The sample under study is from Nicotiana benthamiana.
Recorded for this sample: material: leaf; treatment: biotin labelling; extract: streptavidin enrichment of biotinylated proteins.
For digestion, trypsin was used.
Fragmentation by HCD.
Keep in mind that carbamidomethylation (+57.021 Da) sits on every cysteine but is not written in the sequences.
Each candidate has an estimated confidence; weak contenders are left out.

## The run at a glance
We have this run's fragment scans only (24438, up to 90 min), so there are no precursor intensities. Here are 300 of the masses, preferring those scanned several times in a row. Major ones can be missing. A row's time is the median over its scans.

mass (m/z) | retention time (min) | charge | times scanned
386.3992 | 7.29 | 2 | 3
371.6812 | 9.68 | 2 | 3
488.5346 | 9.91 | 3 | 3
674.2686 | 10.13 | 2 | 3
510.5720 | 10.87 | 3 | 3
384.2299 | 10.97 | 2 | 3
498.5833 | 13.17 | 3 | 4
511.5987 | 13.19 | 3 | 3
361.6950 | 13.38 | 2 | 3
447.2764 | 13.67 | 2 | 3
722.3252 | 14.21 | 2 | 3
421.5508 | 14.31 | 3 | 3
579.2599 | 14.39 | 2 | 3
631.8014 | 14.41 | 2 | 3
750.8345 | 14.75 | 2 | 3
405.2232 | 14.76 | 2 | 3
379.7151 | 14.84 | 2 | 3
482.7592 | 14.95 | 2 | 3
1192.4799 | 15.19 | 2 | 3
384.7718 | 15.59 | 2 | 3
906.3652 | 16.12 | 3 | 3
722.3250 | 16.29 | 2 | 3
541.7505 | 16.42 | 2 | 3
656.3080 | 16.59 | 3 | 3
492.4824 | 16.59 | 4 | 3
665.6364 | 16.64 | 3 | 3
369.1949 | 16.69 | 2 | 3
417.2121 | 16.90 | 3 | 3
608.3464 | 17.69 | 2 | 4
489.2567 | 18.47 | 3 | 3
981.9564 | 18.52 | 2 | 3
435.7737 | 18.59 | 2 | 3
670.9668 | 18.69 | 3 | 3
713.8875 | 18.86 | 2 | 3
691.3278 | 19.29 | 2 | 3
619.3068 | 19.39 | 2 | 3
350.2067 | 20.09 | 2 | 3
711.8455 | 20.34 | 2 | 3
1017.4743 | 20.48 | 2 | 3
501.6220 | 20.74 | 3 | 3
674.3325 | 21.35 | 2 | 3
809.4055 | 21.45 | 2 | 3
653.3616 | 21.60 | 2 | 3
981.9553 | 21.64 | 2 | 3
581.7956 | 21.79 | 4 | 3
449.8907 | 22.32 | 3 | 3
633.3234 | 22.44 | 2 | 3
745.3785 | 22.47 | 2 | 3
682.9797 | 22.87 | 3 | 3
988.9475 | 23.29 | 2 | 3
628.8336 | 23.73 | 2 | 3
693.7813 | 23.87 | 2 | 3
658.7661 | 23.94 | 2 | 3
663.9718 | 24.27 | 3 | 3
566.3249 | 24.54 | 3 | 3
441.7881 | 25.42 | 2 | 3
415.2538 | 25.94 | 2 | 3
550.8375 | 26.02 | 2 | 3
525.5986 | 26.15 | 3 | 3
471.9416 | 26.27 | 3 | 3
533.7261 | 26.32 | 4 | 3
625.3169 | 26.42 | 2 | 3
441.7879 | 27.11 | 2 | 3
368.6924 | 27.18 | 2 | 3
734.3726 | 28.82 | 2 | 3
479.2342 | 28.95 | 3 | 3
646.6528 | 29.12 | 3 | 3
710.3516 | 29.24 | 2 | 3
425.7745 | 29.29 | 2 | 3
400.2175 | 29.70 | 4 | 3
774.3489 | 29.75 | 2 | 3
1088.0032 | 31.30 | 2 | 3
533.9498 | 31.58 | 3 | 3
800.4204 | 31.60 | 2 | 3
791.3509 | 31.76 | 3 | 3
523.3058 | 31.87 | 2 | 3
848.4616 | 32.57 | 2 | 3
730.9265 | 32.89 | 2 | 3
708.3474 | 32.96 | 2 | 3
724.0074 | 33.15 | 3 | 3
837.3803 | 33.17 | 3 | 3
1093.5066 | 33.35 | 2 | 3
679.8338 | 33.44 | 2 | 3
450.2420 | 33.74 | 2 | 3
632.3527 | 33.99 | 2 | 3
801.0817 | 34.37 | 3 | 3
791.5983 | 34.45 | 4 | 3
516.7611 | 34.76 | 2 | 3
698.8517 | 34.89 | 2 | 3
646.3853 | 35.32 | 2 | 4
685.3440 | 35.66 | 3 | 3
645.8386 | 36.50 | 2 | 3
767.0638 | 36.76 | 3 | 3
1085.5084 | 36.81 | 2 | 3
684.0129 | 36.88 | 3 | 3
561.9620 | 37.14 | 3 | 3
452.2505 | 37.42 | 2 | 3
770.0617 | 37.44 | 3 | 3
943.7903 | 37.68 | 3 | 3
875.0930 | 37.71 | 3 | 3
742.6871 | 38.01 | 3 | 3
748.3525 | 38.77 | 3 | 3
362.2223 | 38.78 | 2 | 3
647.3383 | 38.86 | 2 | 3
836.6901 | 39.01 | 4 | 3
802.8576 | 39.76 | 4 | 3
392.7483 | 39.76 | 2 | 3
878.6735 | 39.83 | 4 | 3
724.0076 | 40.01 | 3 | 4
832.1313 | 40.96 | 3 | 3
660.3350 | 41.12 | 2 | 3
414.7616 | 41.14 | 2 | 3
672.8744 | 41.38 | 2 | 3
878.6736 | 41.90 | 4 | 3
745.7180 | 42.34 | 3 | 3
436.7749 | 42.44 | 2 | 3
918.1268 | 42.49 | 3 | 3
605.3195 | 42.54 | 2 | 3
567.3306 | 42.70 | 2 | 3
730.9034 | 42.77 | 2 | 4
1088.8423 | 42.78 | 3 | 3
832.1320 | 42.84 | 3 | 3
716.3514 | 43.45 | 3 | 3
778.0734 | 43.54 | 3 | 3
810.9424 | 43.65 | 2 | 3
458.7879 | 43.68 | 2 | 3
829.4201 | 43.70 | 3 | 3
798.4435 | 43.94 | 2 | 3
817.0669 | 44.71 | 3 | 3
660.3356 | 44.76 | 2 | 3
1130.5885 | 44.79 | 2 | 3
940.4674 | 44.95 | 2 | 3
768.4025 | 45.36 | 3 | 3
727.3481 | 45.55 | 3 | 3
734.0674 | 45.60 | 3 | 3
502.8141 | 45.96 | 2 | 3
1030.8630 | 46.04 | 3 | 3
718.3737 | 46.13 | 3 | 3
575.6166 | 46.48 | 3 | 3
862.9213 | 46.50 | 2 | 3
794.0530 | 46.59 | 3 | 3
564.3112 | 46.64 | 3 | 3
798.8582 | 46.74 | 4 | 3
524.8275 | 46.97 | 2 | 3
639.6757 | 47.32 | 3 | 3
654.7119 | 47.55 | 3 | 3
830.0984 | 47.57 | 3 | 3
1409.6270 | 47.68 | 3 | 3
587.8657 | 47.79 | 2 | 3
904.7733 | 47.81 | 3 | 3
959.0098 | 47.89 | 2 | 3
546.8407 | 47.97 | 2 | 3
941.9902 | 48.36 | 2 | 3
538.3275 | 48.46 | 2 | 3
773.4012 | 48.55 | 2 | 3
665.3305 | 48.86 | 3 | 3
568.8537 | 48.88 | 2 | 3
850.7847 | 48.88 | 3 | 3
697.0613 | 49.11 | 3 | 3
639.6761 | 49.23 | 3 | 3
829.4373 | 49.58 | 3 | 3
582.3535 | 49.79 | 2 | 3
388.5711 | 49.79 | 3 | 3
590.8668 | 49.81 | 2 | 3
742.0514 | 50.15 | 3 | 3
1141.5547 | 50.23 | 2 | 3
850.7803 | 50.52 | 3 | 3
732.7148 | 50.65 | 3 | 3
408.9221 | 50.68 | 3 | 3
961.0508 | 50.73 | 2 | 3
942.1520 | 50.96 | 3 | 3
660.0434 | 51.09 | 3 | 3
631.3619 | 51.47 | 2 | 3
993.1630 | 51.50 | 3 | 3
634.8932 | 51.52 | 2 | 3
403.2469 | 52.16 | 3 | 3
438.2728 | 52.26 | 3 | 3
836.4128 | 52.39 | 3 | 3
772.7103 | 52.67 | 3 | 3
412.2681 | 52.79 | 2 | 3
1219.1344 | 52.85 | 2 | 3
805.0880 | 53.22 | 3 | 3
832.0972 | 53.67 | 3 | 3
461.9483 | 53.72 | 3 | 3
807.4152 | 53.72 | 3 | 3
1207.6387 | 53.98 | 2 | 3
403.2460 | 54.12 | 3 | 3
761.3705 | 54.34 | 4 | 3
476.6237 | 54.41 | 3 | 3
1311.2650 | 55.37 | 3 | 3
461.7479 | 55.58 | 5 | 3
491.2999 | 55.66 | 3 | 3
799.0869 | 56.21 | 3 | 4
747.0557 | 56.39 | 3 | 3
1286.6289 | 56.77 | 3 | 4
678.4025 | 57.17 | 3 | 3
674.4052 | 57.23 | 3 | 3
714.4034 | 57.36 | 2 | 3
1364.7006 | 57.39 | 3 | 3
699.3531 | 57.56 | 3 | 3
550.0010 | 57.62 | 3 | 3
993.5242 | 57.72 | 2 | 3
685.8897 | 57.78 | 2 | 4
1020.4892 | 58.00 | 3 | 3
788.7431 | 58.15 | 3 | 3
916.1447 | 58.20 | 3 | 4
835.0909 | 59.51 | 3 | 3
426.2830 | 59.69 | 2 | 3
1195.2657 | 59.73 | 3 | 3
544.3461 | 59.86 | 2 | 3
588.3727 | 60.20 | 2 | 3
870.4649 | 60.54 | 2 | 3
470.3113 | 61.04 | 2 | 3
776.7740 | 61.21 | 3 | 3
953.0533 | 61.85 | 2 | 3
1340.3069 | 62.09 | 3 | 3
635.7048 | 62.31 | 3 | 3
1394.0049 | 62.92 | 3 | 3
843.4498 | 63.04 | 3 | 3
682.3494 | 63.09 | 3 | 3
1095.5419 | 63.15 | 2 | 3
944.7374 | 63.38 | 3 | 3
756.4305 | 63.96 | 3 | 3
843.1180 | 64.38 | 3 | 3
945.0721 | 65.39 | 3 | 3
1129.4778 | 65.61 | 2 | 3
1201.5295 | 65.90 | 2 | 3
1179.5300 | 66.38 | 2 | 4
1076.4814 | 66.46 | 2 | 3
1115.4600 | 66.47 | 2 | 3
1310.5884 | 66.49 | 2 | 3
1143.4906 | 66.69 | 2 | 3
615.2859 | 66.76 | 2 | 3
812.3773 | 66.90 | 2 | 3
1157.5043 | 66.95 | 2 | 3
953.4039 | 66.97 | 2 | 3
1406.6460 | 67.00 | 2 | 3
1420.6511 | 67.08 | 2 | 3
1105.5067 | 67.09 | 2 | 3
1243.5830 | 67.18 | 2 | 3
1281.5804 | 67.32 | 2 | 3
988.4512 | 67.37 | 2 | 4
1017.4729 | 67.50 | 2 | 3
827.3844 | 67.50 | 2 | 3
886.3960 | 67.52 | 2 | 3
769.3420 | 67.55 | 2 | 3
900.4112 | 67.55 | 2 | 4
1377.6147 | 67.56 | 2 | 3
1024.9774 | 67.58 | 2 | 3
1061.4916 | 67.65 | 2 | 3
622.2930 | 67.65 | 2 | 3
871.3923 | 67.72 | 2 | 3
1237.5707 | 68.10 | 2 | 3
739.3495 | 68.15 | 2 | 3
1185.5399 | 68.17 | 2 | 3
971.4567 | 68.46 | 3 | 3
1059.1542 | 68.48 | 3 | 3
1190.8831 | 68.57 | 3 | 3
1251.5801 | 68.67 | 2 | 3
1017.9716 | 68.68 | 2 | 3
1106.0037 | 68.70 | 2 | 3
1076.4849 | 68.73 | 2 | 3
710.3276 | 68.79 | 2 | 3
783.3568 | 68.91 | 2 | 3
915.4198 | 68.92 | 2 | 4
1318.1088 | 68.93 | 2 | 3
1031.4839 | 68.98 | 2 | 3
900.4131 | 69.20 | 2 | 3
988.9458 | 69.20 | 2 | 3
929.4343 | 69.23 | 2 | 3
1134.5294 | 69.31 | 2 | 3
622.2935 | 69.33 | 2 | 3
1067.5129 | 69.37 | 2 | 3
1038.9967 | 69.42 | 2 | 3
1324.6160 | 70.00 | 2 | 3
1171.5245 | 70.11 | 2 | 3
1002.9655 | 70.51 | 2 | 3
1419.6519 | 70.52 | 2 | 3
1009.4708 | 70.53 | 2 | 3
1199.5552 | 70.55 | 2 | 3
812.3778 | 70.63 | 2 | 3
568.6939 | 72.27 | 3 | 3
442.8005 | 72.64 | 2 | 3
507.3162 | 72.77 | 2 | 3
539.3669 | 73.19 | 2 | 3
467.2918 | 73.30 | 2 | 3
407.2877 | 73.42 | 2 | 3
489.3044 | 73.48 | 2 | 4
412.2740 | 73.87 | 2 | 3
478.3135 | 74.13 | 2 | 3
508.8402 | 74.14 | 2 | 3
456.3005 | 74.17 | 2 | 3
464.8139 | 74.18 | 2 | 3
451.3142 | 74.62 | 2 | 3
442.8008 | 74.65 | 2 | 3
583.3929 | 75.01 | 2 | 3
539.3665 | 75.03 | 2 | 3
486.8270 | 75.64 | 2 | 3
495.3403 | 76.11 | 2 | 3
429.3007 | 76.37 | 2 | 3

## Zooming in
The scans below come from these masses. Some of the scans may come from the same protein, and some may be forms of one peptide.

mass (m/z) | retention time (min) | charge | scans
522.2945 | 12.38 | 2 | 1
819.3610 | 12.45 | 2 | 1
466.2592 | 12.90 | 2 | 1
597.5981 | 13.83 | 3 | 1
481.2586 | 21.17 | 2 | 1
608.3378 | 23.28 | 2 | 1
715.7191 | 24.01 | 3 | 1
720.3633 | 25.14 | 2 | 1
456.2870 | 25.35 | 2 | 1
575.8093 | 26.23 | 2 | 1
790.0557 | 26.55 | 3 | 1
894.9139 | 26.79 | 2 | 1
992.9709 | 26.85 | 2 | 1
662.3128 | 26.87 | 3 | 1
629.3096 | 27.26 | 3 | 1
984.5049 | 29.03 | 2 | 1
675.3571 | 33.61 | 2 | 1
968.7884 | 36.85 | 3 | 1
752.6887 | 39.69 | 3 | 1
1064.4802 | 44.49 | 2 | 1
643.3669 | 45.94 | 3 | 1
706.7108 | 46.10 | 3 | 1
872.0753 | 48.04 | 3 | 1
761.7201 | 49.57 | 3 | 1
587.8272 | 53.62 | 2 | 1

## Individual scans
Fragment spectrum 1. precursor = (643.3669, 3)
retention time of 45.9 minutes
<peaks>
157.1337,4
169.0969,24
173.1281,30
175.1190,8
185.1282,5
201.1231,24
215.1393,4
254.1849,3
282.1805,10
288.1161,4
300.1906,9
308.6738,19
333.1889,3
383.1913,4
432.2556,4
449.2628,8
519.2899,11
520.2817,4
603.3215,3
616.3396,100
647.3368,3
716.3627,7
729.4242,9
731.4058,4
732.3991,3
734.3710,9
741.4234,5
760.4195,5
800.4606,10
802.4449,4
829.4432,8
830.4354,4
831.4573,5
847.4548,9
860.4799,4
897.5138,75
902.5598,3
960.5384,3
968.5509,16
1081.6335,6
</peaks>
Putative peptide: SLVFSEALLAPAIPSVSAR [99%]
Ions assigned:
<peaks>
157.1337,4 int(AL-CO)
169.0969,24 int(AP)
173.1281,30 a2
175.1190,8 y1
185.1282,5 int(AL)
201.1231,24 b2
215.1393,4 ?
254.1849,3 ?
282.1805,10 b3-H2O
288.1161,4 int(SEA)
300.1906,9 b3
308.6738,19 y6++
333.1889,3 y3
383.1913,4 ?
432.2556,4 y4
449.2628,8 y9++
519.2899,11 y5
520.2817,4 ?
603.3215,3 ?
616.3396,100 y6
647.3368,3 ?
716.3627,7 b7-H2O
729.4242,9 y7
731.4058,4 ?
732.3991,3 ?
734.3710,9 b7
741.4234,5 y15++
760.4195,5 ?
800.4606,10 y8
802.4449,4 ?
829.4432,8 b8-H2O
830.4354,4 ?
831.4573,5 ?
847.4548,9 b8
860.4799,4 ?
897.5138,75 y9
902.5598,3 ?
960.5384,3 b9
968.5509,16 y10
1081.6335,6 y11
</peaks>

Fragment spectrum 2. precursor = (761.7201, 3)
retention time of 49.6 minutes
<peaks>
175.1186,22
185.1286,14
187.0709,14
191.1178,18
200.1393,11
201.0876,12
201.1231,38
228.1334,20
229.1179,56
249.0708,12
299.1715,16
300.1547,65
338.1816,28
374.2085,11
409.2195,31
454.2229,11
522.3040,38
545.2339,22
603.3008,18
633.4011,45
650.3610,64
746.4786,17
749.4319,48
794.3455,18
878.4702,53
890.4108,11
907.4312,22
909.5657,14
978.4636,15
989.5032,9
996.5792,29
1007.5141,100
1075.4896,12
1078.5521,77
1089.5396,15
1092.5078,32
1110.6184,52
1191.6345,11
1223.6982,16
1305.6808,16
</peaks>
Putative peptide: AFSNM[+15.9949]LNLANLAEEVQIAYR [99%]
Ions assigned:
<peaks>
175.1186,22 y1
185.1286,14 int(LA)
187.0709,14 ?
191.1178,18 a2
200.1393,11 int(LN-CO)
201.0876,12 int(AE)
201.1231,38 int(EV-CO)
228.1334,20 int(LN)
229.1179,56 int(EV)
249.0708,12 ?
299.1715,16 int(NLA)
300.1547,65 ?
338.1816,28 y2
374.2085,11 ?
409.2195,31 y3
454.2229,11 ?
522.3040,38 y4
545.2339,22 ?
603.3008,18 ?
633.4011,45 ?
650.3610,64 y5
746.4786,17 ?
749.4319,48 y6
794.3455,18 b7
878.4702,53 y7
890.4108,11 b8-NH3
907.4312,22 b8
909.5657,14 ?
978.4636,15 b9
989.5032,9 y17++
996.5792,29 ?
1007.5141,100 y8
1075.4896,12 b10-NH3
1078.5521,77 y9
1089.5396,15 ?
1092.5078,32 b10
1110.6184,52 ?
1191.6345,11 y10
1223.6982,16 ?
1305.6808,16 y11
</peaks>

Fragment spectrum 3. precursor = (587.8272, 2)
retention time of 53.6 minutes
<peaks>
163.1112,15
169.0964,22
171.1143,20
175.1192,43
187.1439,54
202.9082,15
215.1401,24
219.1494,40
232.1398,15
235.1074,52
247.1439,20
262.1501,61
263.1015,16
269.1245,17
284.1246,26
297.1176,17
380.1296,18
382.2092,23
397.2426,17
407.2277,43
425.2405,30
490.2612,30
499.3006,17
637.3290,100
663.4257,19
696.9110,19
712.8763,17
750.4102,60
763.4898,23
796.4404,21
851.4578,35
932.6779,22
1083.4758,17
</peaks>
Putative peptide: [-17.0265]-QVLTLFLDSR [99%]
Ions assigned:
<peaks>
163.1112,15 ?
169.0964,22 ?
171.1143,20 ?
175.1192,43 y1
187.1439,54 int(LT-CO)
202.9082,15 ?
215.1401,24 int(LT)
219.1494,40 ?
232.1398,15 ?
235.1074,52 ?
247.1439,20 ?
262.1501,61 y2
263.1015,16 ?
269.1245,17 ?
284.1246,26 ?
297.1176,17 ?
380.1296,18 ?
382.2092,23 ?
397.2426,17 a4
407.2277,43 b4-H2O
425.2405,30 b4
490.2612,30 y4
499.3006,17 ?
637.3290,100 y5
663.4257,19 ?
696.9110,19 ?
712.8763,17 ?
750.4102,60 y6
763.4898,23 ?
796.4404,21 ?
851.4578,35 y7
932.6779,22 ?
1083.4758,17 ?
</peaks>

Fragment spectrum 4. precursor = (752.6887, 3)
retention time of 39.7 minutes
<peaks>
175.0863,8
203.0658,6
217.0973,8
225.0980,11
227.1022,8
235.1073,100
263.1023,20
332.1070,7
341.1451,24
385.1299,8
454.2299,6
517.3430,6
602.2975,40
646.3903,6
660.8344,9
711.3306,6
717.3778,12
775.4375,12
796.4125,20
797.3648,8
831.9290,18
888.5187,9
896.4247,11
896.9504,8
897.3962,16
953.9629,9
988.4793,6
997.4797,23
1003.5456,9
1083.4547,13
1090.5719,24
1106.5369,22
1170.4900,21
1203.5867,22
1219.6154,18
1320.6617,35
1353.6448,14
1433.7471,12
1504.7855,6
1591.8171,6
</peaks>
Putative peptide: DFSDEASALTESDIEETLRK [99%]
Ions assigned:
<peaks>
175.0863,8 ?
203.0658,6 int(SD)
217.0973,8 ?
225.0980,11 ?
227.1022,8 ?
235.1073,100 a2
263.1023,20 b2
332.1070,7 int(SDE)
341.1451,24 ?
385.1299,8 ?
454.2299,6 ?
517.3430,6 y4
602.2975,40 ?
646.3903,6 y5
660.8344,9 y11++
711.3306,6 ?
717.3778,12 y12++
775.4375,12 y6
796.4125,20 y14++
797.3648,8 ?
831.9290,18 y15++
888.5187,9 y7
896.4247,11 ?
896.9504,8 ?
897.3962,16 ?
953.9629,9 y17++
988.4793,6 y18-H2O++
997.4797,23 y18++
1003.5456,9 y8
1083.4547,13 ?
1090.5719,24 y9
1106.5369,22 ?
1170.4900,21 ?
1203.5867,22 ?
1219.6154,18 y10
1320.6617,35 y11
1353.6448,14 ?
1433.7471,12 y12
1504.7855,6 y13
1591.8171,6 y14
</peaks>
Probable second peptide in the scan: SHCIAEVEKDAIPENLPPLTADFAEDK, 4+, precursor 753.12. Ions: b2 225.0980, b3 385.1299, b7 797.3648, y10 1106.5369, y11 1203.5867, b12 1353.6448

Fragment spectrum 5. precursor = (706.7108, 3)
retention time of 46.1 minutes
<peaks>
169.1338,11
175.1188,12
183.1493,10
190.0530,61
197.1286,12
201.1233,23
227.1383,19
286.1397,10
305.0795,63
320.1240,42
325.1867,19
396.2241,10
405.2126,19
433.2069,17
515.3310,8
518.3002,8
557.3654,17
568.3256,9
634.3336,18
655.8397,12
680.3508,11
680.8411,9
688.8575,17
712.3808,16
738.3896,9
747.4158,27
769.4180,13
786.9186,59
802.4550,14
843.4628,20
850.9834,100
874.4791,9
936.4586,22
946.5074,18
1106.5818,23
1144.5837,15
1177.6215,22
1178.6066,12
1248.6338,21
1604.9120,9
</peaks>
Putative peptide: FGDILPVQAAGLHSFFTAAR [99%]
Ions assigned:
<peaks>
169.1338,11 ?
175.1188,12 y1
183.1493,10 ?
190.0530,61 ?
197.1286,12 ?
201.1233,23 ?
227.1383,19 ?
286.1397,10 int(GDI)
305.0795,63 ?
320.1240,42 b3
325.1867,19 int(PVQ)
396.2241,10 int(PVQA)
405.2126,19 a4
433.2069,17 b4
515.3310,8 ?
518.3002,8 ?
557.3654,17 ?
568.3256,9 ?
634.3336,18 ?
655.8397,12 ?
680.3508,11 y13-NH3++
680.8411,9 ?
688.8575,17 y13++
712.3808,16 y6
738.3896,9 y14++
747.4158,27 ?
769.4180,13 ?
786.9186,59 y15++
802.4550,14 ?
843.4628,20 y16++
850.9834,100 ?
874.4791,9 ?
936.4586,22 y8
946.5074,18 ?
1106.5818,23 y10
1144.5837,15 ?
1177.6215,22 y11
1178.6066,12 ?
1248.6338,21 y12
1604.9120,9 ?
</peaks>

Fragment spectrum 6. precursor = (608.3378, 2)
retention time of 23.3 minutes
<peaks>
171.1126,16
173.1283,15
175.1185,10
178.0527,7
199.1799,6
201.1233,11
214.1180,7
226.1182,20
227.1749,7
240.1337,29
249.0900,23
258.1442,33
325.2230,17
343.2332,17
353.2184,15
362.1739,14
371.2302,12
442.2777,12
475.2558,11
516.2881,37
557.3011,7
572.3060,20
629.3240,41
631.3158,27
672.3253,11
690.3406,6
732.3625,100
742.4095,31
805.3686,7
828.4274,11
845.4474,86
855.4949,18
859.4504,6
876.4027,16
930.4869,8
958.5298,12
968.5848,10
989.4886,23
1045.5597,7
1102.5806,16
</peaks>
Putative peptide: LGSILTDGQVGR [99%]
Ions assigned:
<peaks>
171.1126,16 b2
173.1283,15 int(SI-CO)
175.1185,10 y1
178.0527,7 ?
199.1799,6 int(IL-CO)
201.1233,11 int(SI)
214.1180,7 ?
226.1182,20 ?
227.1749,7 int(IL)
240.1337,29 b3-H2O
249.0900,23 ?
258.1442,33 b3
325.2230,17 ?
343.2332,17 a4
353.2184,15 b4-H2O
362.1739,14 ?
371.2302,12 b4
442.2777,12 ?
475.2558,11 ?
516.2881,37 y5
557.3011,7 ?
572.3060,20 ?
629.3240,41 ?
631.3158,27 y6
672.3253,11 ?
690.3406,6 ?
732.3625,100 y7
742.4095,31 ?
805.3686,7 ?
828.4274,11 y8-NH3
845.4474,86 y8
855.4949,18 ?
859.4504,6 ?
876.4027,16 ?
930.4869,8 ?
958.5298,12 y9
968.5848,10 ?
989.4886,23 ?
1045.5597,7 y10
1102.5806,16 y11
</peaks>
Probable second peptide in the scan: M[+15.9949]TLLLGPPSSGK, 2+, precursor 608.83. Ions: b2 249.0900, b3 362.1739, b4 475.2558, y6 572.3060, y7 629.3240, y8 742.4095, y9 855.4949

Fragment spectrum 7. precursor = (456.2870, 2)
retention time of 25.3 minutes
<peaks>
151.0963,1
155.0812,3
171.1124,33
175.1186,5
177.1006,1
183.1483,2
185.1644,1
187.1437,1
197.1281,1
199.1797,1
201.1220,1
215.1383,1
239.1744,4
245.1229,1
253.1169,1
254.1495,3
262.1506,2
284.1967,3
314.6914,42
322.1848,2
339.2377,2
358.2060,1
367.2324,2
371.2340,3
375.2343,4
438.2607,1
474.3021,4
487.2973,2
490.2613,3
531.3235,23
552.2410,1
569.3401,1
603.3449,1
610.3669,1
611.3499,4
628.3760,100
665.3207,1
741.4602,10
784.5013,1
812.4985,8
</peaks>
Putative peptide: VALPGVLSR [99%]
Ions assigned:
<peaks>
151.0963,1 ?
155.0812,3 int(PG)
171.1124,33 b2
175.1186,5 y1
177.1006,1 ?
183.1483,2 ?
185.1644,1 ?
187.1437,1 ?
197.1281,1 ?
199.1797,1 ?
201.1220,1 int(LS)
215.1383,1 ?
239.1744,4 ?
245.1229,1 y2-NH3
253.1169,1 ?
254.1495,3 int(PGV)
262.1506,2 y2
284.1967,3 b3
314.6914,42 y6++
322.1848,2 ?
339.2377,2 ?
358.2060,1 y3-NH3
367.2324,2 int(LPGV)
371.2340,3 y7++
375.2343,4 y3
438.2607,1 ?
474.3021,4 y4
487.2973,2 ?
490.2613,3 ?
531.3235,23 y5
552.2410,1 ?
569.3401,1 ?
603.3449,1 ?
610.3669,1 y6-H2O
611.3499,4 y6-NH3
628.3760,100 y6
665.3207,1 ?
741.4602,10 y7
784.5013,1 ?
812.4985,8 y8
</peaks>

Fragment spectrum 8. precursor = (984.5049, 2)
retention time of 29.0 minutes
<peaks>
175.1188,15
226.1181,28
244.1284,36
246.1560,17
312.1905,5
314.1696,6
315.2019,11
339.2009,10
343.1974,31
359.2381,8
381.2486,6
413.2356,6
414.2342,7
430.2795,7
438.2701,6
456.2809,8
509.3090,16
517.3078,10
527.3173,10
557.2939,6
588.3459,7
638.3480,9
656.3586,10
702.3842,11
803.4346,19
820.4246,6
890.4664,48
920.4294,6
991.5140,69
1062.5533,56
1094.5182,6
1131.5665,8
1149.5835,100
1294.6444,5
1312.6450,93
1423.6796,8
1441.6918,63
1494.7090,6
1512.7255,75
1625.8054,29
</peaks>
Putative peptide: GSVVLAEYSATSTNASAIAR [99%]
Ions assigned:
<peaks>
175.1188,15 y1
226.1181,28 b3-H2O
244.1284,36 b3
246.1560,17 y2
312.1905,5 ?
314.1696,6 int(LAE)
315.2019,11 a4
339.2009,10 ?
343.1974,31 b4
359.2381,8 y3
381.2486,6 ?
413.2356,6 int(VLAE)
414.2342,7 ?
430.2795,7 y4
438.2701,6 b5-H2O
456.2809,8 b5
509.3090,16 b6-H2O
517.3078,10 y5
527.3173,10 b6
557.2939,6 ?
588.3459,7 y6
638.3480,9 b7-H2O
656.3586,10 b7
702.3842,11 y7
803.4346,19 y8
820.4246,6 ?
890.4664,48 y9
920.4294,6 ?
991.5140,69 y10
1062.5533,56 y11
1094.5182,6 ?
1131.5665,8 y12-H2O
1149.5835,100 y12
1294.6444,5 y13-H2O
1312.6450,93 y13
1423.6796,8 y14-H2O
1441.6918,63 y14
1494.7090,6 y15-H2O
1512.7255,75 y15
1625.8054,29 y16
</peaks>

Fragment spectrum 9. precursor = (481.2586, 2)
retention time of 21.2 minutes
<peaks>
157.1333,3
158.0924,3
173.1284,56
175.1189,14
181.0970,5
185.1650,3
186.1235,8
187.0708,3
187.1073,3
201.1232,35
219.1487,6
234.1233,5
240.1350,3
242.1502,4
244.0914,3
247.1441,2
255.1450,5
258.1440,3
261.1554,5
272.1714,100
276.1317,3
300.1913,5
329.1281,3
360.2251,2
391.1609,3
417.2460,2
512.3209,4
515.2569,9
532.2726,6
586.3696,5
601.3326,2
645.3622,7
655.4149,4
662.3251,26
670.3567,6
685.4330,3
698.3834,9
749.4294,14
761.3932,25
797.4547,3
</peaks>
Putative peptide: SLVFQDPR [99%]
Ions assigned:
<peaks>
157.1333,3 ?
158.0924,3 y1-NH3
173.1284,56 a2
175.1189,14 y1
181.0970,5 ?
185.1650,3 ?
186.1235,8 ?
187.0708,3 ?
187.1073,3 ?
201.1232,35 b2
219.1487,6 int(VF-CO)
234.1233,5 ?
240.1350,3 ?
242.1502,4 ?
244.0914,3 int(QD)
247.1441,2 int(VF)
255.1450,5 y2-NH3
258.1440,3 ?
261.1554,5 ?
272.1714,100 y2
276.1317,3 int(FQ)
300.1913,5 b3
329.1281,3 ?
360.2251,2 int(LVF)
391.1609,3 int(FQD)
417.2460,2 ?
512.3209,4 ?
515.2569,9 y4
532.2726,6 ?
586.3696,5 ?
601.3326,2 ?
645.3622,7 ?
655.4149,4 ?
662.3251,26 y5
670.3567,6 ?
685.4330,3 ?
698.3834,9 ?
749.4294,14 ?
761.3932,25 y6
797.4547,3 ?
</peaks>

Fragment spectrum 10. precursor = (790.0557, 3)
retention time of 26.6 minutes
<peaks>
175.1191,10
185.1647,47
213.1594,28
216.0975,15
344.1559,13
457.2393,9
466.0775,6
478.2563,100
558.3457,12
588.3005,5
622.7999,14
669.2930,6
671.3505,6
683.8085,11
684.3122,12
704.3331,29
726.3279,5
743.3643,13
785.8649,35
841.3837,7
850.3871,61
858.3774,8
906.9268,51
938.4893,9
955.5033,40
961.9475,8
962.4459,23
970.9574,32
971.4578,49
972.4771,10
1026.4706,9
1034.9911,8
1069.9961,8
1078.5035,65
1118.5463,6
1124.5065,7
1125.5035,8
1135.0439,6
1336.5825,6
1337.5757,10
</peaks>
Putative peptide: VLSQQIEYYSSDPNADRINR [99%]
Ions assigned:
<peaks>
175.1191,10 y1
185.1647,47 a2
213.1594,28 b2
216.0975,15 int(SQ)
344.1559,13 int(SQQ)
457.2393,9 int(LSQQ)
466.0775,6 ?
478.2563,100 y8++
558.3457,12 y4
588.3005,5 ?
622.7999,14 y11++
669.2930,6 ?
671.3505,6 ?
683.8085,11 ?
684.3122,12 ?
704.3331,29 y12++
726.3279,5 ?
743.3643,13 ?
785.8649,35 y13++
841.3837,7 y14-H2O++
850.3871,61 y14++
858.3774,8 ?
906.9268,51 y15++
938.4893,9 ?
955.5033,40 y8
961.9475,8 y16-H2O++
962.4459,23 y16-NH3++
970.9574,32 y16++
971.4578,49 y16++ M+1
972.4771,10 ?
1026.4706,9 y17-NH3++
1034.9911,8 y17++
1069.9961,8 y18-NH3++
1078.5035,65 y18++
1118.5463,6 ?
1124.5065,7 ?
1125.5035,8 ?
1135.0439,6 y19++
1336.5825,6 ?
1337.5757,10 ?
</peaks>

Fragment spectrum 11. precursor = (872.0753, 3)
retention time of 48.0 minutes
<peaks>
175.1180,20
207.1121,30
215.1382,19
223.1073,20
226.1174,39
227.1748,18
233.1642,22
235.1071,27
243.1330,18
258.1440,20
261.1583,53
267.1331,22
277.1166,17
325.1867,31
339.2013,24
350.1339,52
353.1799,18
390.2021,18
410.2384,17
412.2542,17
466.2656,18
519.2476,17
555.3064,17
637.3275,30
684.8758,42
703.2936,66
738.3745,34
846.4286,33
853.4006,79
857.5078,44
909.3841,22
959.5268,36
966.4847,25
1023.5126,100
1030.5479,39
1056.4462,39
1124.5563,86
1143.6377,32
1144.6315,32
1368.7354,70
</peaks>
Putative peptide: YADLTTEDFLASYTGLDTSFQQK [90%]
Ions assigned:
<peaks>
175.1180,20 ?
207.1121,30 a2
215.1382,19 ?
223.1073,20 ?
226.1174,39 ?
227.1748,18 ?
233.1642,22 ?
235.1071,27 b2
243.1330,18 ?
258.1440,20 y2-NH3
261.1583,53 ?
267.1331,22 ?
277.1166,17 ?
325.1867,31 ?
339.2013,24 ?
350.1339,52 b3
353.1799,18 ?
390.2021,18 ?
410.2384,17 ?
412.2542,17 ?
466.2656,18 ?
519.2476,17 ?
555.3064,17 ?
637.3275,30 y5
684.8758,42 ?
703.2936,66 ?
738.3745,34 y6
846.4286,33 ?
853.4006,79 y7
857.5078,44 ?
909.3841,22 b8
959.5268,36 ?
966.4847,25 y8
1023.5126,100 y9
1030.5479,39 ?
1056.4462,39 b9
1124.5563,86 y10
1143.6377,32 ?
1144.6315,32 ?
1368.7354,70 ?
</peaks>

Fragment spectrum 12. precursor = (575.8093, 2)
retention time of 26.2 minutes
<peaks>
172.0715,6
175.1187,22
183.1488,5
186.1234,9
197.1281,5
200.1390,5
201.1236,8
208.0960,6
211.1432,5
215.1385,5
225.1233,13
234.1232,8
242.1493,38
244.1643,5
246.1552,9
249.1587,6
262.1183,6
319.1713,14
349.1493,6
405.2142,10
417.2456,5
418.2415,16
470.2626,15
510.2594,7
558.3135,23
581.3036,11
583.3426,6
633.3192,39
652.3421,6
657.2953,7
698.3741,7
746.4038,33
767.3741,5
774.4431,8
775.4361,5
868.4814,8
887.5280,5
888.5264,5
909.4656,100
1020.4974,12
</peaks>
Putative peptide: LQYISELER [99%]
Ions assigned:
<peaks>
172.0715,6 ?
175.1187,22 y1
183.1488,5 ?
186.1234,9 ?
197.1281,5 ?
200.1390,5 ?
201.1236,8 int(IS)
208.0960,6 ?
211.1432,5 ?
215.1385,5 ?
225.1233,13 b2-NH3
234.1232,8 ?
242.1493,38 b2
244.1643,5 ?
246.1552,9 ?
249.1587,6 ?
262.1183,6 ?
319.1713,14 ?
349.1493,6 ?
405.2142,10 b3
417.2456,5 y3
418.2415,16 ?
470.2626,15 ?
510.2594,7 y8-H2O++
558.3135,23 ?
581.3036,11 ?
583.3426,6 ?
633.3192,39 y5
652.3421,6 ?
657.2953,7 ?
698.3741,7 ?
746.4038,33 y6
767.3741,5 ?
774.4431,8 ?
775.4361,5 ?
868.4814,8 ?
887.5280,5 ?
888.5264,5 ?
909.4656,100 y7
1020.4974,12 y8-NH3
</peaks>
Probable second peptide in the scan: YEHLNIDADAYVGSR, 3+, precursor 574.94. Ions: y3 319.1713, y4 418.2415, y5 581.3036, y6 652.3421, b5 657.2953

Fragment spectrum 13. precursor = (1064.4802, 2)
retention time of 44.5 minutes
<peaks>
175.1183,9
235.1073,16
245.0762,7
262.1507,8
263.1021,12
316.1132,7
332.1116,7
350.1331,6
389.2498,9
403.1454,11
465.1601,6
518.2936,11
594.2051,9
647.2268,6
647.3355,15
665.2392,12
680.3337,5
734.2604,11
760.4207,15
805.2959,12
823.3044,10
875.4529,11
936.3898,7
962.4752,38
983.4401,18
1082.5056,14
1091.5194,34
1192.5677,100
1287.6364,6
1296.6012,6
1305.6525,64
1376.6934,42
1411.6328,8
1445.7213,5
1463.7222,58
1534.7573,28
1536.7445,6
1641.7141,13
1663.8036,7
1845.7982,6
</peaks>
Relative to scan 4, the neutral mass is about 128.10 Da lighter. Recurring here: scan 4's b2. Moved by the same mass: scan 4's y4 to 389.2498 (y3 here), y5 to 518.2936 (y4 here), y6 to 647.3355 (y5 here), y7 to 760.4207 (y6 here), y8 to 875.4529 (y7 here).
Putative peptide: DFSDEASALTESDIEETLR [99%]
Ions assigned:
<peaks>
175.1183,9 y1
235.1073,16 a2
245.0762,7 int(DE)
262.1507,8 ?
263.1021,12 b2
316.1132,7 int(DEA)
332.1116,7 ?
350.1331,6 b3
389.2498,9 y3
403.1454,11 int(SDEA)
465.1601,6 b4
518.2936,11 y4
594.2051,9 b5
647.2268,6 b6-H2O
647.3355,15 y5
665.2392,12 b6
680.3337,5 y12-NH3++
734.2604,11 b7-H2O
760.4207,15 y6
805.2959,12 b8-H2O
823.3044,10 b8
875.4529,11 y7
936.3898,7 b9
962.4752,38 y8
983.4401,18 ?
1082.5056,14 ?
1091.5194,34 y9
1192.5677,100 y10
1287.6364,6 y11-H2O
1296.6012,6 ?
1305.6525,64 y11
1376.6934,42 y12
1411.6328,8 ?
1445.7213,5 y13-H2O
1463.7222,58 y13
1534.7573,28 y14
1536.7445,6 ?
1641.7141,13 ?
1663.8036,7 y15
1845.7982,6 ?
</peaks>
Probable second peptide in the scan: GILGFTEDDVVSTDFVGDSR, 2+, precursor 1065.00. Ions: y2 262.1507, y9 983.4401, y10 1082.5056, y12 1296.6012, y13 1411.6328, y15 1641.7141

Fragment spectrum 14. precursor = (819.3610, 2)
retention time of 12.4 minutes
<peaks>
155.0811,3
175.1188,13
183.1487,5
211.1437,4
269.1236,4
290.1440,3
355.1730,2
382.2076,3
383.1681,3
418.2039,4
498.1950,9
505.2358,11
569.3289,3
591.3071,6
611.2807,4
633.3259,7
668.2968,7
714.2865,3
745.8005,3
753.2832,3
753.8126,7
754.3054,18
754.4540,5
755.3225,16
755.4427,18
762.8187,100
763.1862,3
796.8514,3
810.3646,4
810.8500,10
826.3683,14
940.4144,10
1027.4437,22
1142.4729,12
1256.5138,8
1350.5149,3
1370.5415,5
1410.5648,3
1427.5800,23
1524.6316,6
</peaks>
Putative peptide: IPGNNDSNASYSQDR [99%]
Ions assigned:
<peaks>
155.0811,3 int(PG)
175.1188,13 y1
183.1487,5 a2
211.1437,4 b2
269.1236,4 int(PGN)
290.1440,3 y2
355.1730,2 ?
382.2076,3 b4
383.1681,3 int(PGNN)
418.2039,4 y3
498.1950,9 int(PGNND)
505.2358,11 y4
569.3289,3 ?
591.3071,6 ?
611.2807,4 b6
633.3259,7 ?
668.2968,7 y5
714.2865,3 y13++
745.8005,3 ?
753.2832,3 ?
753.8126,7 y14-H2O++
754.3054,18 y14-NH3++
754.4540,5 ?
755.3225,16 ?
755.4427,18 ?
762.8187,100 y14++
763.1862,3 ?
796.8514,3 ?
810.3646,4 ?
810.8500,10 precursor-NH3++
826.3683,14 y7
940.4144,10 y8
1027.4437,22 y9
1142.4729,12 y10
1256.5138,8 y11
1350.5149,3 ?
1370.5415,5 y12
1410.5648,3 ?
1427.5800,23 y13
1524.6316,6 y14
</peaks>

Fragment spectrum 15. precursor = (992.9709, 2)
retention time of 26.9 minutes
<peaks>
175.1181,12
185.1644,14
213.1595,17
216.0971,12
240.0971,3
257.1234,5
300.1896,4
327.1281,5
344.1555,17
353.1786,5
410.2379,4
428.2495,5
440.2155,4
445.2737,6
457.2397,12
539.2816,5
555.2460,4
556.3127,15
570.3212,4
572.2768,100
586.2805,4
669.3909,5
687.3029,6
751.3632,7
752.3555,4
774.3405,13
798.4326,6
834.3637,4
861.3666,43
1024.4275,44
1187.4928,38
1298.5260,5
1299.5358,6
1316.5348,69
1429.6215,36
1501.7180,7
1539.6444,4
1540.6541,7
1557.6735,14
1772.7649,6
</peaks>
Compared with scan 10, the neutral mass is about 383.22 Da lighter. Shared peaks include scan 10's b2 and y1. Shifted by that mass: scan 10's y8 to 572.2768 (y5 here).
Putative peptide: VLSQQIEYYSSDPNADR [99%]
Ions assigned:
<peaks>
175.1181,12 y1
185.1644,14 a2
213.1595,17 b2
216.0971,12 int(SQ)
240.0971,3 ?
257.1234,5 int(QQ)
300.1896,4 b3
327.1281,5 int(DPN)
344.1555,17 y3-NH3
353.1786,5 ?
410.2379,4 b4-H2O
428.2495,5 b4
440.2155,4 ?
445.2737,6 ?
457.2397,12 int(LSQQ)
539.2816,5 b5-NH3
555.2460,4 y5-NH3
556.3127,15 b5
570.3212,4 ?
572.2768,100 y5
586.2805,4 ?
669.3909,5 b6
687.3029,6 y6
751.3632,7 ?
752.3555,4 ?
774.3405,13 y7
798.4326,6 b7
834.3637,4 y14-H2O++
861.3666,43 y8
1024.4275,44 y9
1187.4928,38 y10
1298.5260,5 y11-H2O
1299.5358,6 y11-H2O M+1
1316.5348,69 y11
1429.6215,36 y12
1501.7180,7 ?
1539.6444,4 ?
1540.6541,7 y13-NH3
1557.6735,14 y13
1772.7649,6 y15
</peaks>

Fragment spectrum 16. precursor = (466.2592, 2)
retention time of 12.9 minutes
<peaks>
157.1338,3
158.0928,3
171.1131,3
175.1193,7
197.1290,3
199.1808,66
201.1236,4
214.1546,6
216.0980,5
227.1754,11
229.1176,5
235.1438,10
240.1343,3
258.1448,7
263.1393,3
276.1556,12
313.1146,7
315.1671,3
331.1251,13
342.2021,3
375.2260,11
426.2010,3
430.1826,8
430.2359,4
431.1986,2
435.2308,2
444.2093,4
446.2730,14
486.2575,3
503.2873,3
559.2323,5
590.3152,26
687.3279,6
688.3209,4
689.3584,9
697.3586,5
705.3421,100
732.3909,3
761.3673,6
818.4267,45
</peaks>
Putative peptide: LLDSQVEK [98%]
Ions assigned:
<peaks>
157.1338,3 ?
158.0928,3 ?
171.1131,3 ?
175.1193,7 ?
197.1290,3 ?
199.1808,66 a2
201.1236,4 int(LD-CO)
214.1546,6 ?
216.0980,5 int(SQ)
227.1754,11 b2
229.1176,5 int(LD)
235.1438,10 ?
240.1343,3 ?
258.1448,7 y2-H2O
263.1393,3 ?
276.1556,12 y2
313.1146,7 int(DSQ-H2O)
315.1671,3 int(SQV)
331.1251,13 int(DSQ)
342.2021,3 b3
375.2260,11 y3
426.2010,3 ?
430.1826,8 ?
430.2359,4 ?
431.1986,2 ?
435.2308,2 ?
444.2093,4 int(LDSQ)
446.2730,14 ?
486.2575,3 y4-NH3
503.2873,3 y4
559.2323,5 ?
590.3152,26 y5
687.3279,6 y6-H2O
688.3209,4 y6-NH3
689.3584,9 ?
697.3586,5 ?
705.3421,100 y6
732.3909,3 ?
761.3673,6 ?
818.4267,45 y7
</peaks>

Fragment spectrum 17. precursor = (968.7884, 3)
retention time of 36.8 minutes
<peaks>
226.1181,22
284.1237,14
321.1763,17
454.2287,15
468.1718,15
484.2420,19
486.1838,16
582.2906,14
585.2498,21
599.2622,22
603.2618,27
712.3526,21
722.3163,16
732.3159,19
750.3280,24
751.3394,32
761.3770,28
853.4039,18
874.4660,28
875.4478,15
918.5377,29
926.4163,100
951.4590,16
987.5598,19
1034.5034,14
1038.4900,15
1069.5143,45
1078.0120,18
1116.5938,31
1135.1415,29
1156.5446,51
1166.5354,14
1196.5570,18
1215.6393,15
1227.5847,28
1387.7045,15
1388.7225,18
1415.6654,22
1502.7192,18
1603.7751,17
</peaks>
Putative peptide: ETASDVFPLDQQSASTASGSNVLDYSSK [90%]
Ions assigned:
<peaks>
226.1181,22 ?
284.1237,14 b3-H2O
321.1763,17 y3
454.2287,15 y8-H2O++
468.1718,15 ?
484.2420,19 y4
486.1838,16 b5-H2O
582.2906,14 int(PLDQQ)
585.2498,21 b6-H2O
599.2622,22 y5
603.2618,27 b6
712.3526,21 y6
722.3163,16 ?
732.3159,19 b7-H2O
750.3280,24 b7
751.3394,32 ?
761.3770,28 ?
853.4039,18 ?
874.4660,28 ?
875.4478,15 ?
918.5377,29 ?
926.4163,100 ?
951.4590,16 ?
987.5598,19 ?
1034.5034,14 ?
1038.4900,15 ?
1069.5143,45 y10
1078.0120,18 y21++
1116.5938,31 ?
1135.1415,29 ?
1156.5446,51 y11
1166.5354,14 ?
1196.5570,18 ?
1215.6393,15 ?
1227.5847,28 y12
1387.7045,15 ?
1388.7225,18 ?
1415.6654,22 y14
1502.7192,18 ?
1603.7751,17 ?
</peaks>
Probable second peptide in the scan: VAYTDGDVEIINLTEER, 2+, precursor 968.98. Ions: y6 761.3770, y7 874.4660, y9 1116.5938, y12 1387.7045, y14 1603.7751

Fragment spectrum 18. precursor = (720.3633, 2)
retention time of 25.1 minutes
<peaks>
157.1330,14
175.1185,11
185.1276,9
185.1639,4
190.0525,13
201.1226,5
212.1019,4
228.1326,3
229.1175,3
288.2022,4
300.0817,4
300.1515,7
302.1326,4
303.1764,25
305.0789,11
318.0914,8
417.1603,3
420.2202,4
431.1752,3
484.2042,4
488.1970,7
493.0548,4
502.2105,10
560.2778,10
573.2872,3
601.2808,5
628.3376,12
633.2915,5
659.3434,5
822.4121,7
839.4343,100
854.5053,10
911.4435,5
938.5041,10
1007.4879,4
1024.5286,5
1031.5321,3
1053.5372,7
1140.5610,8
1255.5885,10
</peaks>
Putative peptide: ALDSDVPNPIDQR [99%]
Ions assigned:
<peaks>
157.1330,14 a2
175.1185,11 y1
185.1276,9 b2
185.1639,4 ?
190.0525,13 ?
201.1226,5 int(LD-CO)
212.1019,4 int(PN)
228.1326,3 ?
229.1175,3 int(LD)
288.2022,4 ?
300.0817,4 int(DSD-H2O)
300.1515,7 b3
302.1326,4 int(SDV)
303.1764,25 y2
305.0789,11 ?
318.0914,8 int(DSD)
417.1603,3 int(DSDV)
420.2202,4 y7++
431.1752,3 int(LDSD)
484.2042,4 b5-H2O
488.1970,7 ?
493.0548,4 ?
502.2105,10 b5
560.2778,10 ?
573.2872,3 a6
601.2808,5 b6
628.3376,12 y5
633.2915,5 ?
659.3434,5 ?
822.4121,7 y7-NH3
839.4343,100 y7
854.5053,10 ?
911.4435,5 ?
938.5041,10 y8
1007.4879,4 ?
1024.5286,5 ?
1031.5321,3 ?
1053.5372,7 y9
1140.5610,8 y10
1255.5885,10 y11
</peaks>

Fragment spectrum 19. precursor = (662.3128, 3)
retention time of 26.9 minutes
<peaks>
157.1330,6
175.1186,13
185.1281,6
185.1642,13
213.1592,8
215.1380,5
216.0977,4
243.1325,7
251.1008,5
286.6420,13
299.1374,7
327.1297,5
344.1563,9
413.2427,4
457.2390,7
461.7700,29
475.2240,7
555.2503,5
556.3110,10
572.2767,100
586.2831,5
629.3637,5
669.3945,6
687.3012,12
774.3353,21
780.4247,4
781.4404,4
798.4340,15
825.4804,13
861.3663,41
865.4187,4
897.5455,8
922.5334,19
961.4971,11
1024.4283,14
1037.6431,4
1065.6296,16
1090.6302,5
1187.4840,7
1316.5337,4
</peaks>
The same neutral mass as scan 15, in a different charge state and at about the same time. Recurring here: that scan's y1, y5, y6, y7, y8, y9, y10 and y11.
Putative peptide: VLSQQIEYYSSDPNADR [99%]
Ions assigned:
<peaks>
157.1330,6 ?
175.1186,13 y1
185.1281,6 ?
185.1642,13 a2
213.1592,8 b2
215.1380,5 int(IE-CO)
216.0977,4 int(SQ)
243.1325,7 int(IE)
251.1008,5 int(YS)
286.6420,13 y5++
299.1374,7 ?
327.1297,5 int(DPN)
344.1563,9 y6++
413.2427,4 ?
457.2390,7 int(LSQQ)
461.7700,29 ?
475.2240,7 y4
555.2503,5 y5-NH3
556.3110,10 b5
572.2767,100 y5
586.2831,5 ?
629.3637,5 ?
669.3945,6 b6
687.3012,12 y6
774.3353,21 y7
780.4247,4 b7-H2O
781.4404,4 ?
798.4340,15 b7
825.4804,13 ?
861.3663,41 y8
865.4187,4 ?
897.5455,8 ?
922.5334,19 ?
961.4971,11 b8
1024.4283,14 y9
1037.6431,4 ?
1065.6296,16 ?
1090.6302,5 ?
1187.4840,7 y10
1316.5337,4 y11
</peaks>

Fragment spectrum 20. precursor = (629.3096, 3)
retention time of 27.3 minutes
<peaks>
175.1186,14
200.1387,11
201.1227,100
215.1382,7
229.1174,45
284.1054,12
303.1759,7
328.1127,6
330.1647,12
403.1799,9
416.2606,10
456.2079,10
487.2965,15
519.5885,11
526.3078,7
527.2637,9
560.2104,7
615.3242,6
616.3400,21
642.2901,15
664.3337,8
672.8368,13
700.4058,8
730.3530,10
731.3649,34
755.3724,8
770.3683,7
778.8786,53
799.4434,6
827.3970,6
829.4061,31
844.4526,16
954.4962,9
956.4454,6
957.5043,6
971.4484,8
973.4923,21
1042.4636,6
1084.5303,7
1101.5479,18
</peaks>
Putative peptide: DITPDDKQELDEALQR [99%]
Ions assigned:
<peaks>
175.1186,14 y1
200.1387,11 ?
201.1227,100 a2
215.1382,7 int(IT)
229.1174,45 b2
284.1054,12 ?
303.1759,7 y2
328.1127,6 int(PDD)
330.1647,12 b3
403.1799,9 ?
416.2606,10 y3
456.2079,10 int(PDDK)
487.2965,15 y4
519.5885,11 y13+++
526.3078,7 ?
527.2637,9 ?
560.2104,7 ?
615.3242,6 y10++
616.3400,21 y5
642.2901,15 ?
664.3337,8 ?
672.8368,13 y11++
700.4058,8 ?
730.3530,10 y12++
731.3649,34 y6
755.3724,8 ?
770.3683,7 y13-NH3++
778.8786,53 y13++
799.4434,6 ?
827.3970,6 ?
829.4061,31 y14++
844.4526,16 y7
954.4962,9 ?
956.4454,6 ?
957.5043,6 ?
971.4484,8 ?
973.4923,21 y8
1042.4636,6 b9
1084.5303,7 y9-NH3
1101.5479,18 y9
</peaks>

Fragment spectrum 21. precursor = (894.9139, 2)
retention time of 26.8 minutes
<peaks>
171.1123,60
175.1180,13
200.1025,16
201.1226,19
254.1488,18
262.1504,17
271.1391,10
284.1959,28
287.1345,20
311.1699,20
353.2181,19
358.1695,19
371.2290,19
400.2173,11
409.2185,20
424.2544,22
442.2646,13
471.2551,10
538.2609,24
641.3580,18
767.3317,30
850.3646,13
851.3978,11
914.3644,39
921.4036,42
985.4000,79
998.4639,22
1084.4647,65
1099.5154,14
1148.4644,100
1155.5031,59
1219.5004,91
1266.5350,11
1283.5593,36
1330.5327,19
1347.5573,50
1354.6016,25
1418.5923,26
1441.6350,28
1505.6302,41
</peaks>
Putative peptide: AVLSAQAYAM[+15.9949]NDEFSR [99%]
Ions assigned:
<peaks>
171.1123,60 b2
175.1180,13 y1
200.1025,16 int(AQ)
201.1226,19 int(LS)
254.1488,18 ?
262.1504,17 y2
271.1391,10 int(AQA)
284.1959,28 b3
287.1345,20 int(SAQ)
311.1699,20 ?
353.2181,19 b4-H2O
358.1695,19 int(SAQA)
371.2290,19 b4
400.2173,11 int(LSAQ)
409.2185,20 y3
424.2544,22 b5-H2O
442.2646,13 b5
471.2551,10 ?
538.2609,24 y4
641.3580,18 b7
767.3317,30 y6
850.3646,13 y7-CH4SO
851.3978,11 ?
914.3644,39 y7
921.4036,42 y8-CH4SO
985.4000,79 y8
998.4639,22 ?
1084.4647,65 y9-CH4SO
1099.5154,14 ?
1148.4644,100 y9
1155.5031,59 y10-CH4SO
1219.5004,91 y10
1266.5350,11 ?
1283.5593,36 y11-CH4SO
1330.5327,19 y11-NH3
1347.5573,50 y11
1354.6016,25 y12-CH4SO
1418.5923,26 y12
1441.6350,28 y13-CH4SO
1505.6302,41 y13
</peaks>

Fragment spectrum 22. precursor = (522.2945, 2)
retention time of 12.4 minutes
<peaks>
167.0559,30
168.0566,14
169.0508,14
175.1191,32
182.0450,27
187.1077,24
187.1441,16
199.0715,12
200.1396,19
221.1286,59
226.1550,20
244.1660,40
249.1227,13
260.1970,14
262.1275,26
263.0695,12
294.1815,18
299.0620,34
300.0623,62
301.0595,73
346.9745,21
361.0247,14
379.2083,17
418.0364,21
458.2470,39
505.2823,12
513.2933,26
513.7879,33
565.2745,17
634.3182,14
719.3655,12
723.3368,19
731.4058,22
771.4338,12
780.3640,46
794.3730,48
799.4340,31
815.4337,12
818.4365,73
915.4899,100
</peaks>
Putative peptide: KPSGGIESLR [60%]
Ions assigned:
<peaks>
167.0559,30 ?
168.0566,14 ?
169.0508,14 ?
175.1191,32 y1
182.0450,27 ?
187.1077,24 ?
187.1441,16 ?
199.0715,12 ?
200.1396,19 ?
221.1286,59 ?
226.1550,20 b2
244.1660,40 ?
249.1227,13 ?
260.1970,14 ?
262.1275,26 ?
263.0695,12 ?
294.1815,18 ?
299.0620,34 ?
300.0623,62 ?
301.0595,73 ?
346.9745,21 ?
361.0247,14 ?
379.2083,17 ?
418.0364,21 ?
458.2470,39 y9++
505.2823,12 ?
513.2933,26 precursor-H2O++
513.7879,33 precursor-NH3++
565.2745,17 ?
634.3182,14 ?
719.3655,12 ?
723.3368,19 ?
731.4058,22 y7
771.4338,12 ?
780.3640,46 ?
794.3730,48 ?
799.4340,31 ?
815.4337,12 ?
818.4365,73 y8
915.4899,100 y9
</peaks>

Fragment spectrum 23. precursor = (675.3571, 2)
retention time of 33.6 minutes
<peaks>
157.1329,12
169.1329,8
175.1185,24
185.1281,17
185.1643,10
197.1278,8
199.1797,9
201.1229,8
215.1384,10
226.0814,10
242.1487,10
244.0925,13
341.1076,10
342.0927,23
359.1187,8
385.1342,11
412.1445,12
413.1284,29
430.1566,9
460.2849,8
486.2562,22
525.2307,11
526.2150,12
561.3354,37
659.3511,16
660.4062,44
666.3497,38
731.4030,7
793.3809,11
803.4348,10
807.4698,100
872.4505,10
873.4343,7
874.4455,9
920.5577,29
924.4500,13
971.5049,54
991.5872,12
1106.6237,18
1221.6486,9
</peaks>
Putative peptide: QDDALFVTTALR [99%]
Ions assigned:
<peaks>
157.1329,12 int(AL-CO)
169.1329,8 ?
175.1185,24 y1
185.1281,17 int(AL)
185.1643,10 ?
197.1278,8 ?
199.1797,9 ?
201.1229,8 int(VT)
215.1384,10 ?
226.0814,10 b2-H2O
242.1487,10 ?
244.0925,13 b2
341.1076,10 b3-H2O
342.0927,23 b3-NH3
359.1187,8 b3
385.1342,11 ?
412.1445,12 b4-H2O
413.1284,29 b4-NH3
430.1566,9 b4
460.2849,8 y4
486.2562,22 ?
525.2307,11 b5-H2O
526.2150,12 b5-NH3
561.3354,37 y5
659.3511,16 ?
660.4062,44 y6
666.3497,38 precursor-H2O++
731.4030,7 ?
793.3809,11 ?
803.4348,10 ?
807.4698,100 y7
872.4505,10 ?
873.4343,7 ?
874.4455,9 ?
920.5577,29 y8
924.4500,13 ?
971.5049,54 ?
991.5872,12 y9
1106.6237,18 y10
1221.6486,9 y11
</peaks>

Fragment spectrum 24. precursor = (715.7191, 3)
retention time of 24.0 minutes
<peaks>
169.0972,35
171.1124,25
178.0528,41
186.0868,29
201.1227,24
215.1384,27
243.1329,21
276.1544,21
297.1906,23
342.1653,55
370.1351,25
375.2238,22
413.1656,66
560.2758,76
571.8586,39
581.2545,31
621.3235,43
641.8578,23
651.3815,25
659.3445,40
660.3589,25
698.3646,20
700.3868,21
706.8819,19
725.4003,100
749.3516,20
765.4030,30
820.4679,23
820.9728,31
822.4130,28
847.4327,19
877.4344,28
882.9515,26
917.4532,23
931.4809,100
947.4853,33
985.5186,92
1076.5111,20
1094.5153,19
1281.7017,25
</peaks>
Putative peptide: LGLPAEDPAPAKPSTPVVEEK [90%]
Ions assigned:
<peaks>
169.0972,35 ?
171.1124,25 b2
178.0528,41 ?
186.0868,29 ?
201.1227,24 ?
215.1384,27 ?
243.1329,21 ?
276.1544,21 y2
297.1906,23 int(PAK)
342.1653,55 ?
370.1351,25 ?
375.2238,22 ?
413.1656,66 int(PAED)
560.2758,76 ?
571.8586,39 ?
581.2545,31 int(PAEDPA)
621.3235,43 y18+++
641.8578,23 ?
651.3815,25 ?
659.3445,40 ?
660.3589,25 ?
698.3646,20 ?
700.3868,21 y6
706.8819,19 ?
725.4003,100 y14++
749.3516,20 ?
765.4030,30 ?
820.4679,23 ?
820.9728,31 ?
822.4130,28 ?
847.4327,19 y16++
877.4344,28 ?
882.9515,26 y17++
917.4532,23 ?
931.4809,100 y18++
947.4853,33 ?
985.5186,92 y9
1076.5111,20 ?
1094.5153,19 ?
1281.7017,25 y12
</peaks>

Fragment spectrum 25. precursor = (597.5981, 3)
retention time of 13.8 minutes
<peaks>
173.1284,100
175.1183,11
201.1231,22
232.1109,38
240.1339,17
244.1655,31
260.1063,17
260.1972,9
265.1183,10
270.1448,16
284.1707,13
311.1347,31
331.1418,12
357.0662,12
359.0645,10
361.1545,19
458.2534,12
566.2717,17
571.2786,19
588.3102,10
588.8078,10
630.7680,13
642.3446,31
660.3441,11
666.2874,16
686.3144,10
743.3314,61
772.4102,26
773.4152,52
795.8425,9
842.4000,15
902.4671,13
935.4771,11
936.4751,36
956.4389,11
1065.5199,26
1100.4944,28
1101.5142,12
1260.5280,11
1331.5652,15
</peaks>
Putative peptide: SLCVACGSNVGDGTEHK [99%]
Ions assigned:
<peaks>
173.1284,100 a2
175.1183,11 ?
201.1231,22 b2
232.1109,38 int(CV-CO)
240.1339,17 ?
244.1655,31 ?
260.1063,17 int(CV)
260.1972,9 ?
265.1183,10 ?
270.1448,16 ?
284.1707,13 y2
311.1347,31 ?
331.1418,12 int(CVA)
357.0662,12 ?
359.0645,10 ?
361.1545,19 b3
458.2534,12 ?
566.2717,17 ?
571.2786,19 y5
588.3102,10 ?
588.8078,10 ?
630.7680,13 y12++
642.3446,31 ?
660.3441,11 ?
666.2874,16 y13++
686.3144,10 y6
743.3314,61 y7
772.4102,26 ?
773.4152,52 ?
795.8425,9 y15++
842.4000,15 y8
902.4671,13 ?
935.4771,11 ?
936.4751,36 ?
956.4389,11 y9
1065.5199,26 ?
1100.4944,28 y11
1101.5142,12 ?
1260.5280,11 y12
1331.5652,15 y13
</peaks>

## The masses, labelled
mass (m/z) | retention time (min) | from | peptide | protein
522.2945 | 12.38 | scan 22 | KPSGGIESLR (uncertain) | Phosphoenolpyruvate carboxylase (A0A1S4D398), if the peptide is right
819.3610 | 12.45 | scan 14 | IPGNNDSNASYSQDR | Vesicle-associated membrane protein 711 (A0A1U7YTB2)
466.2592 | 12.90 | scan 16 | LLDSQVEK | Protein DETOXIFICATION (A0A1U7WIL1)
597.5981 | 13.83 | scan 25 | SLCVACGSNVGDGTEHK | Dicarboxylate transporter 1, chloroplastic (A0A1U7WSM0)
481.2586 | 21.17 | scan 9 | SLVFQDPR | Phosphoenolpyruvate carboxylase (A0A1S4D398)
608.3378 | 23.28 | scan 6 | LGSILTDGQVGR | Conserved oligomeric Golgi complex subunit 1 (A0A1S4BZ15)
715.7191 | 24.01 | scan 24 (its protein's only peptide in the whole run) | LGLPAEDPAPAKPSTPVVEEK | Stress response protein NST1 (A0A1U7Y4W4) (rests on one peptide)
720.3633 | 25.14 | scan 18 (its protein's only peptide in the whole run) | ALDSDVPNPIDQR | Maltose excess protein 1-like, chloroplastic (A0A1U7VNL1) (rests on one peptide)
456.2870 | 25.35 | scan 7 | VALPGVLSR | Protein DETOXIFICATION (A0A1U7WIL1)
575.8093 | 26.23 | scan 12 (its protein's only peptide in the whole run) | LQYISELER | Uncharacterized protein At4g06598-like (A0A1U7YH38) (rests on one peptide)
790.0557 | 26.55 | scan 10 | VLSQQIEYYSSDPNADRINR | Vesicle-associated membrane protein 711 (A0A1U7YTB2)
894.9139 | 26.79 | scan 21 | AVLSAQAYAM[+15.9949]NDEFSR | Vesicle-associated membrane protein 711 (A0A1U7YTB2)
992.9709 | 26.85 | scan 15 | VLSQQIEYYSSDPNADR | Vesicle-associated membrane protein 711 (A0A1U7YTB2)
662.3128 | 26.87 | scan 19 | VLSQQIEYYSSDPNADR | Vesicle-associated membrane protein 711 (A0A1U7YTB2)
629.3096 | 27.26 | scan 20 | DITPDDKQELDEALQR | Phosphoenolpyruvate carboxylase (A0A1S4D398)
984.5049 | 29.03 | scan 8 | GSVVLAEYSATSTNASAIAR | Vesicle-associated membrane protein 711 (A0A1U7YTB2)
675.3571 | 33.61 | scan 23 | QDDALFVTTALR | Conserved oligomeric Golgi complex subunit 1 (A0A1S4BZ15)
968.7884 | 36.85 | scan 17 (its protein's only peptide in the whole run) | ETASDVFPLDQQSASTASGSNVLDYSSK | Uncharacterized protein LOC104229065 (A0A1U7WMY9) (rests on one peptide)
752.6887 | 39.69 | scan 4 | DFSDEASALTESDIEETLRK | Phosphoenolpyruvate carboxylase (A0A1S4D398)
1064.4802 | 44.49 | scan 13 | DFSDEASALTESDIEETLR | Phosphoenolpyruvate carboxylase (A0A1S4D398)
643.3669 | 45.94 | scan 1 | SLVFSEALLAPAIPSVSAR | Dicarboxylate transporter 1, chloroplastic (A0A1U7WSM0)
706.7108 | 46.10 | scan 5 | FGDILPVQAAGLHSFFTAAR | Conserved oligomeric Golgi complex subunit 1 (A0A1S4BZ15)
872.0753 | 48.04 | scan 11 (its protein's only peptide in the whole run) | YADLTTEDFLASYTGLDTSFQQK | Senescence-specific cysteine protease SAG39 (A0A1S3YCM0) (rests on one peptide)
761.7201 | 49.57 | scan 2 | AFSNM[+15.9949]LNLANLAEEVQIAYR | Phosphoenolpyruvate carboxylase (A0A1S4D398)
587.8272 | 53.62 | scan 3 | [-17.0265]-QVLTLFLDSR | Conserved oligomeric Golgi complex subunit 1 (A0A1S4BZ15)

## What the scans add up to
- Scans 1 and 25: 2 peptides of Dicarboxylate transporter 1, chloroplastic (LOC104226850, A0A1U7WSM0, Nicotiana sylvestris). These scans cover residues 214-232 and 243-259 of its 561 residues.
- Scans 2, 4, 9, 13 and 20: 5 peptides of Phosphoenolpyruvate carboxylase (LOC107825450, A0A1S4D398, Nicotiana tabacum). These scans cover residues 96-115, 124-143, 198-213 and 723-730 of its 964 residues. Scan 22 may belong here too.
- Scans 3, 5, 6 and 23: 4 peptides of Conserved oligomeric Golgi complex subunit 1 (LOC107813391, A0A1S4BZ15, Nicotiana tabacum). These scans cover residues 233-242, 731-742 and 1032-1063 of its 1065 residues.
- Scans 7 and 16: 2 peptides of Protein DETOXIFICATION (LOC104224190, A0A1U7WIL1, Nicotiana sylvestris). These scans cover residues 11-18 and 36-44 of its 486 residues.
- Scans 8, 10, 14, 15, 19 and 21: 5 peptides of Vesicle-associated membrane protein 711 (LOC104247672, A0A1U7YTB2, Nicotiana sylvestris). These scans cover residues 11-30, 36-50 and 94-129 of its 220 residues.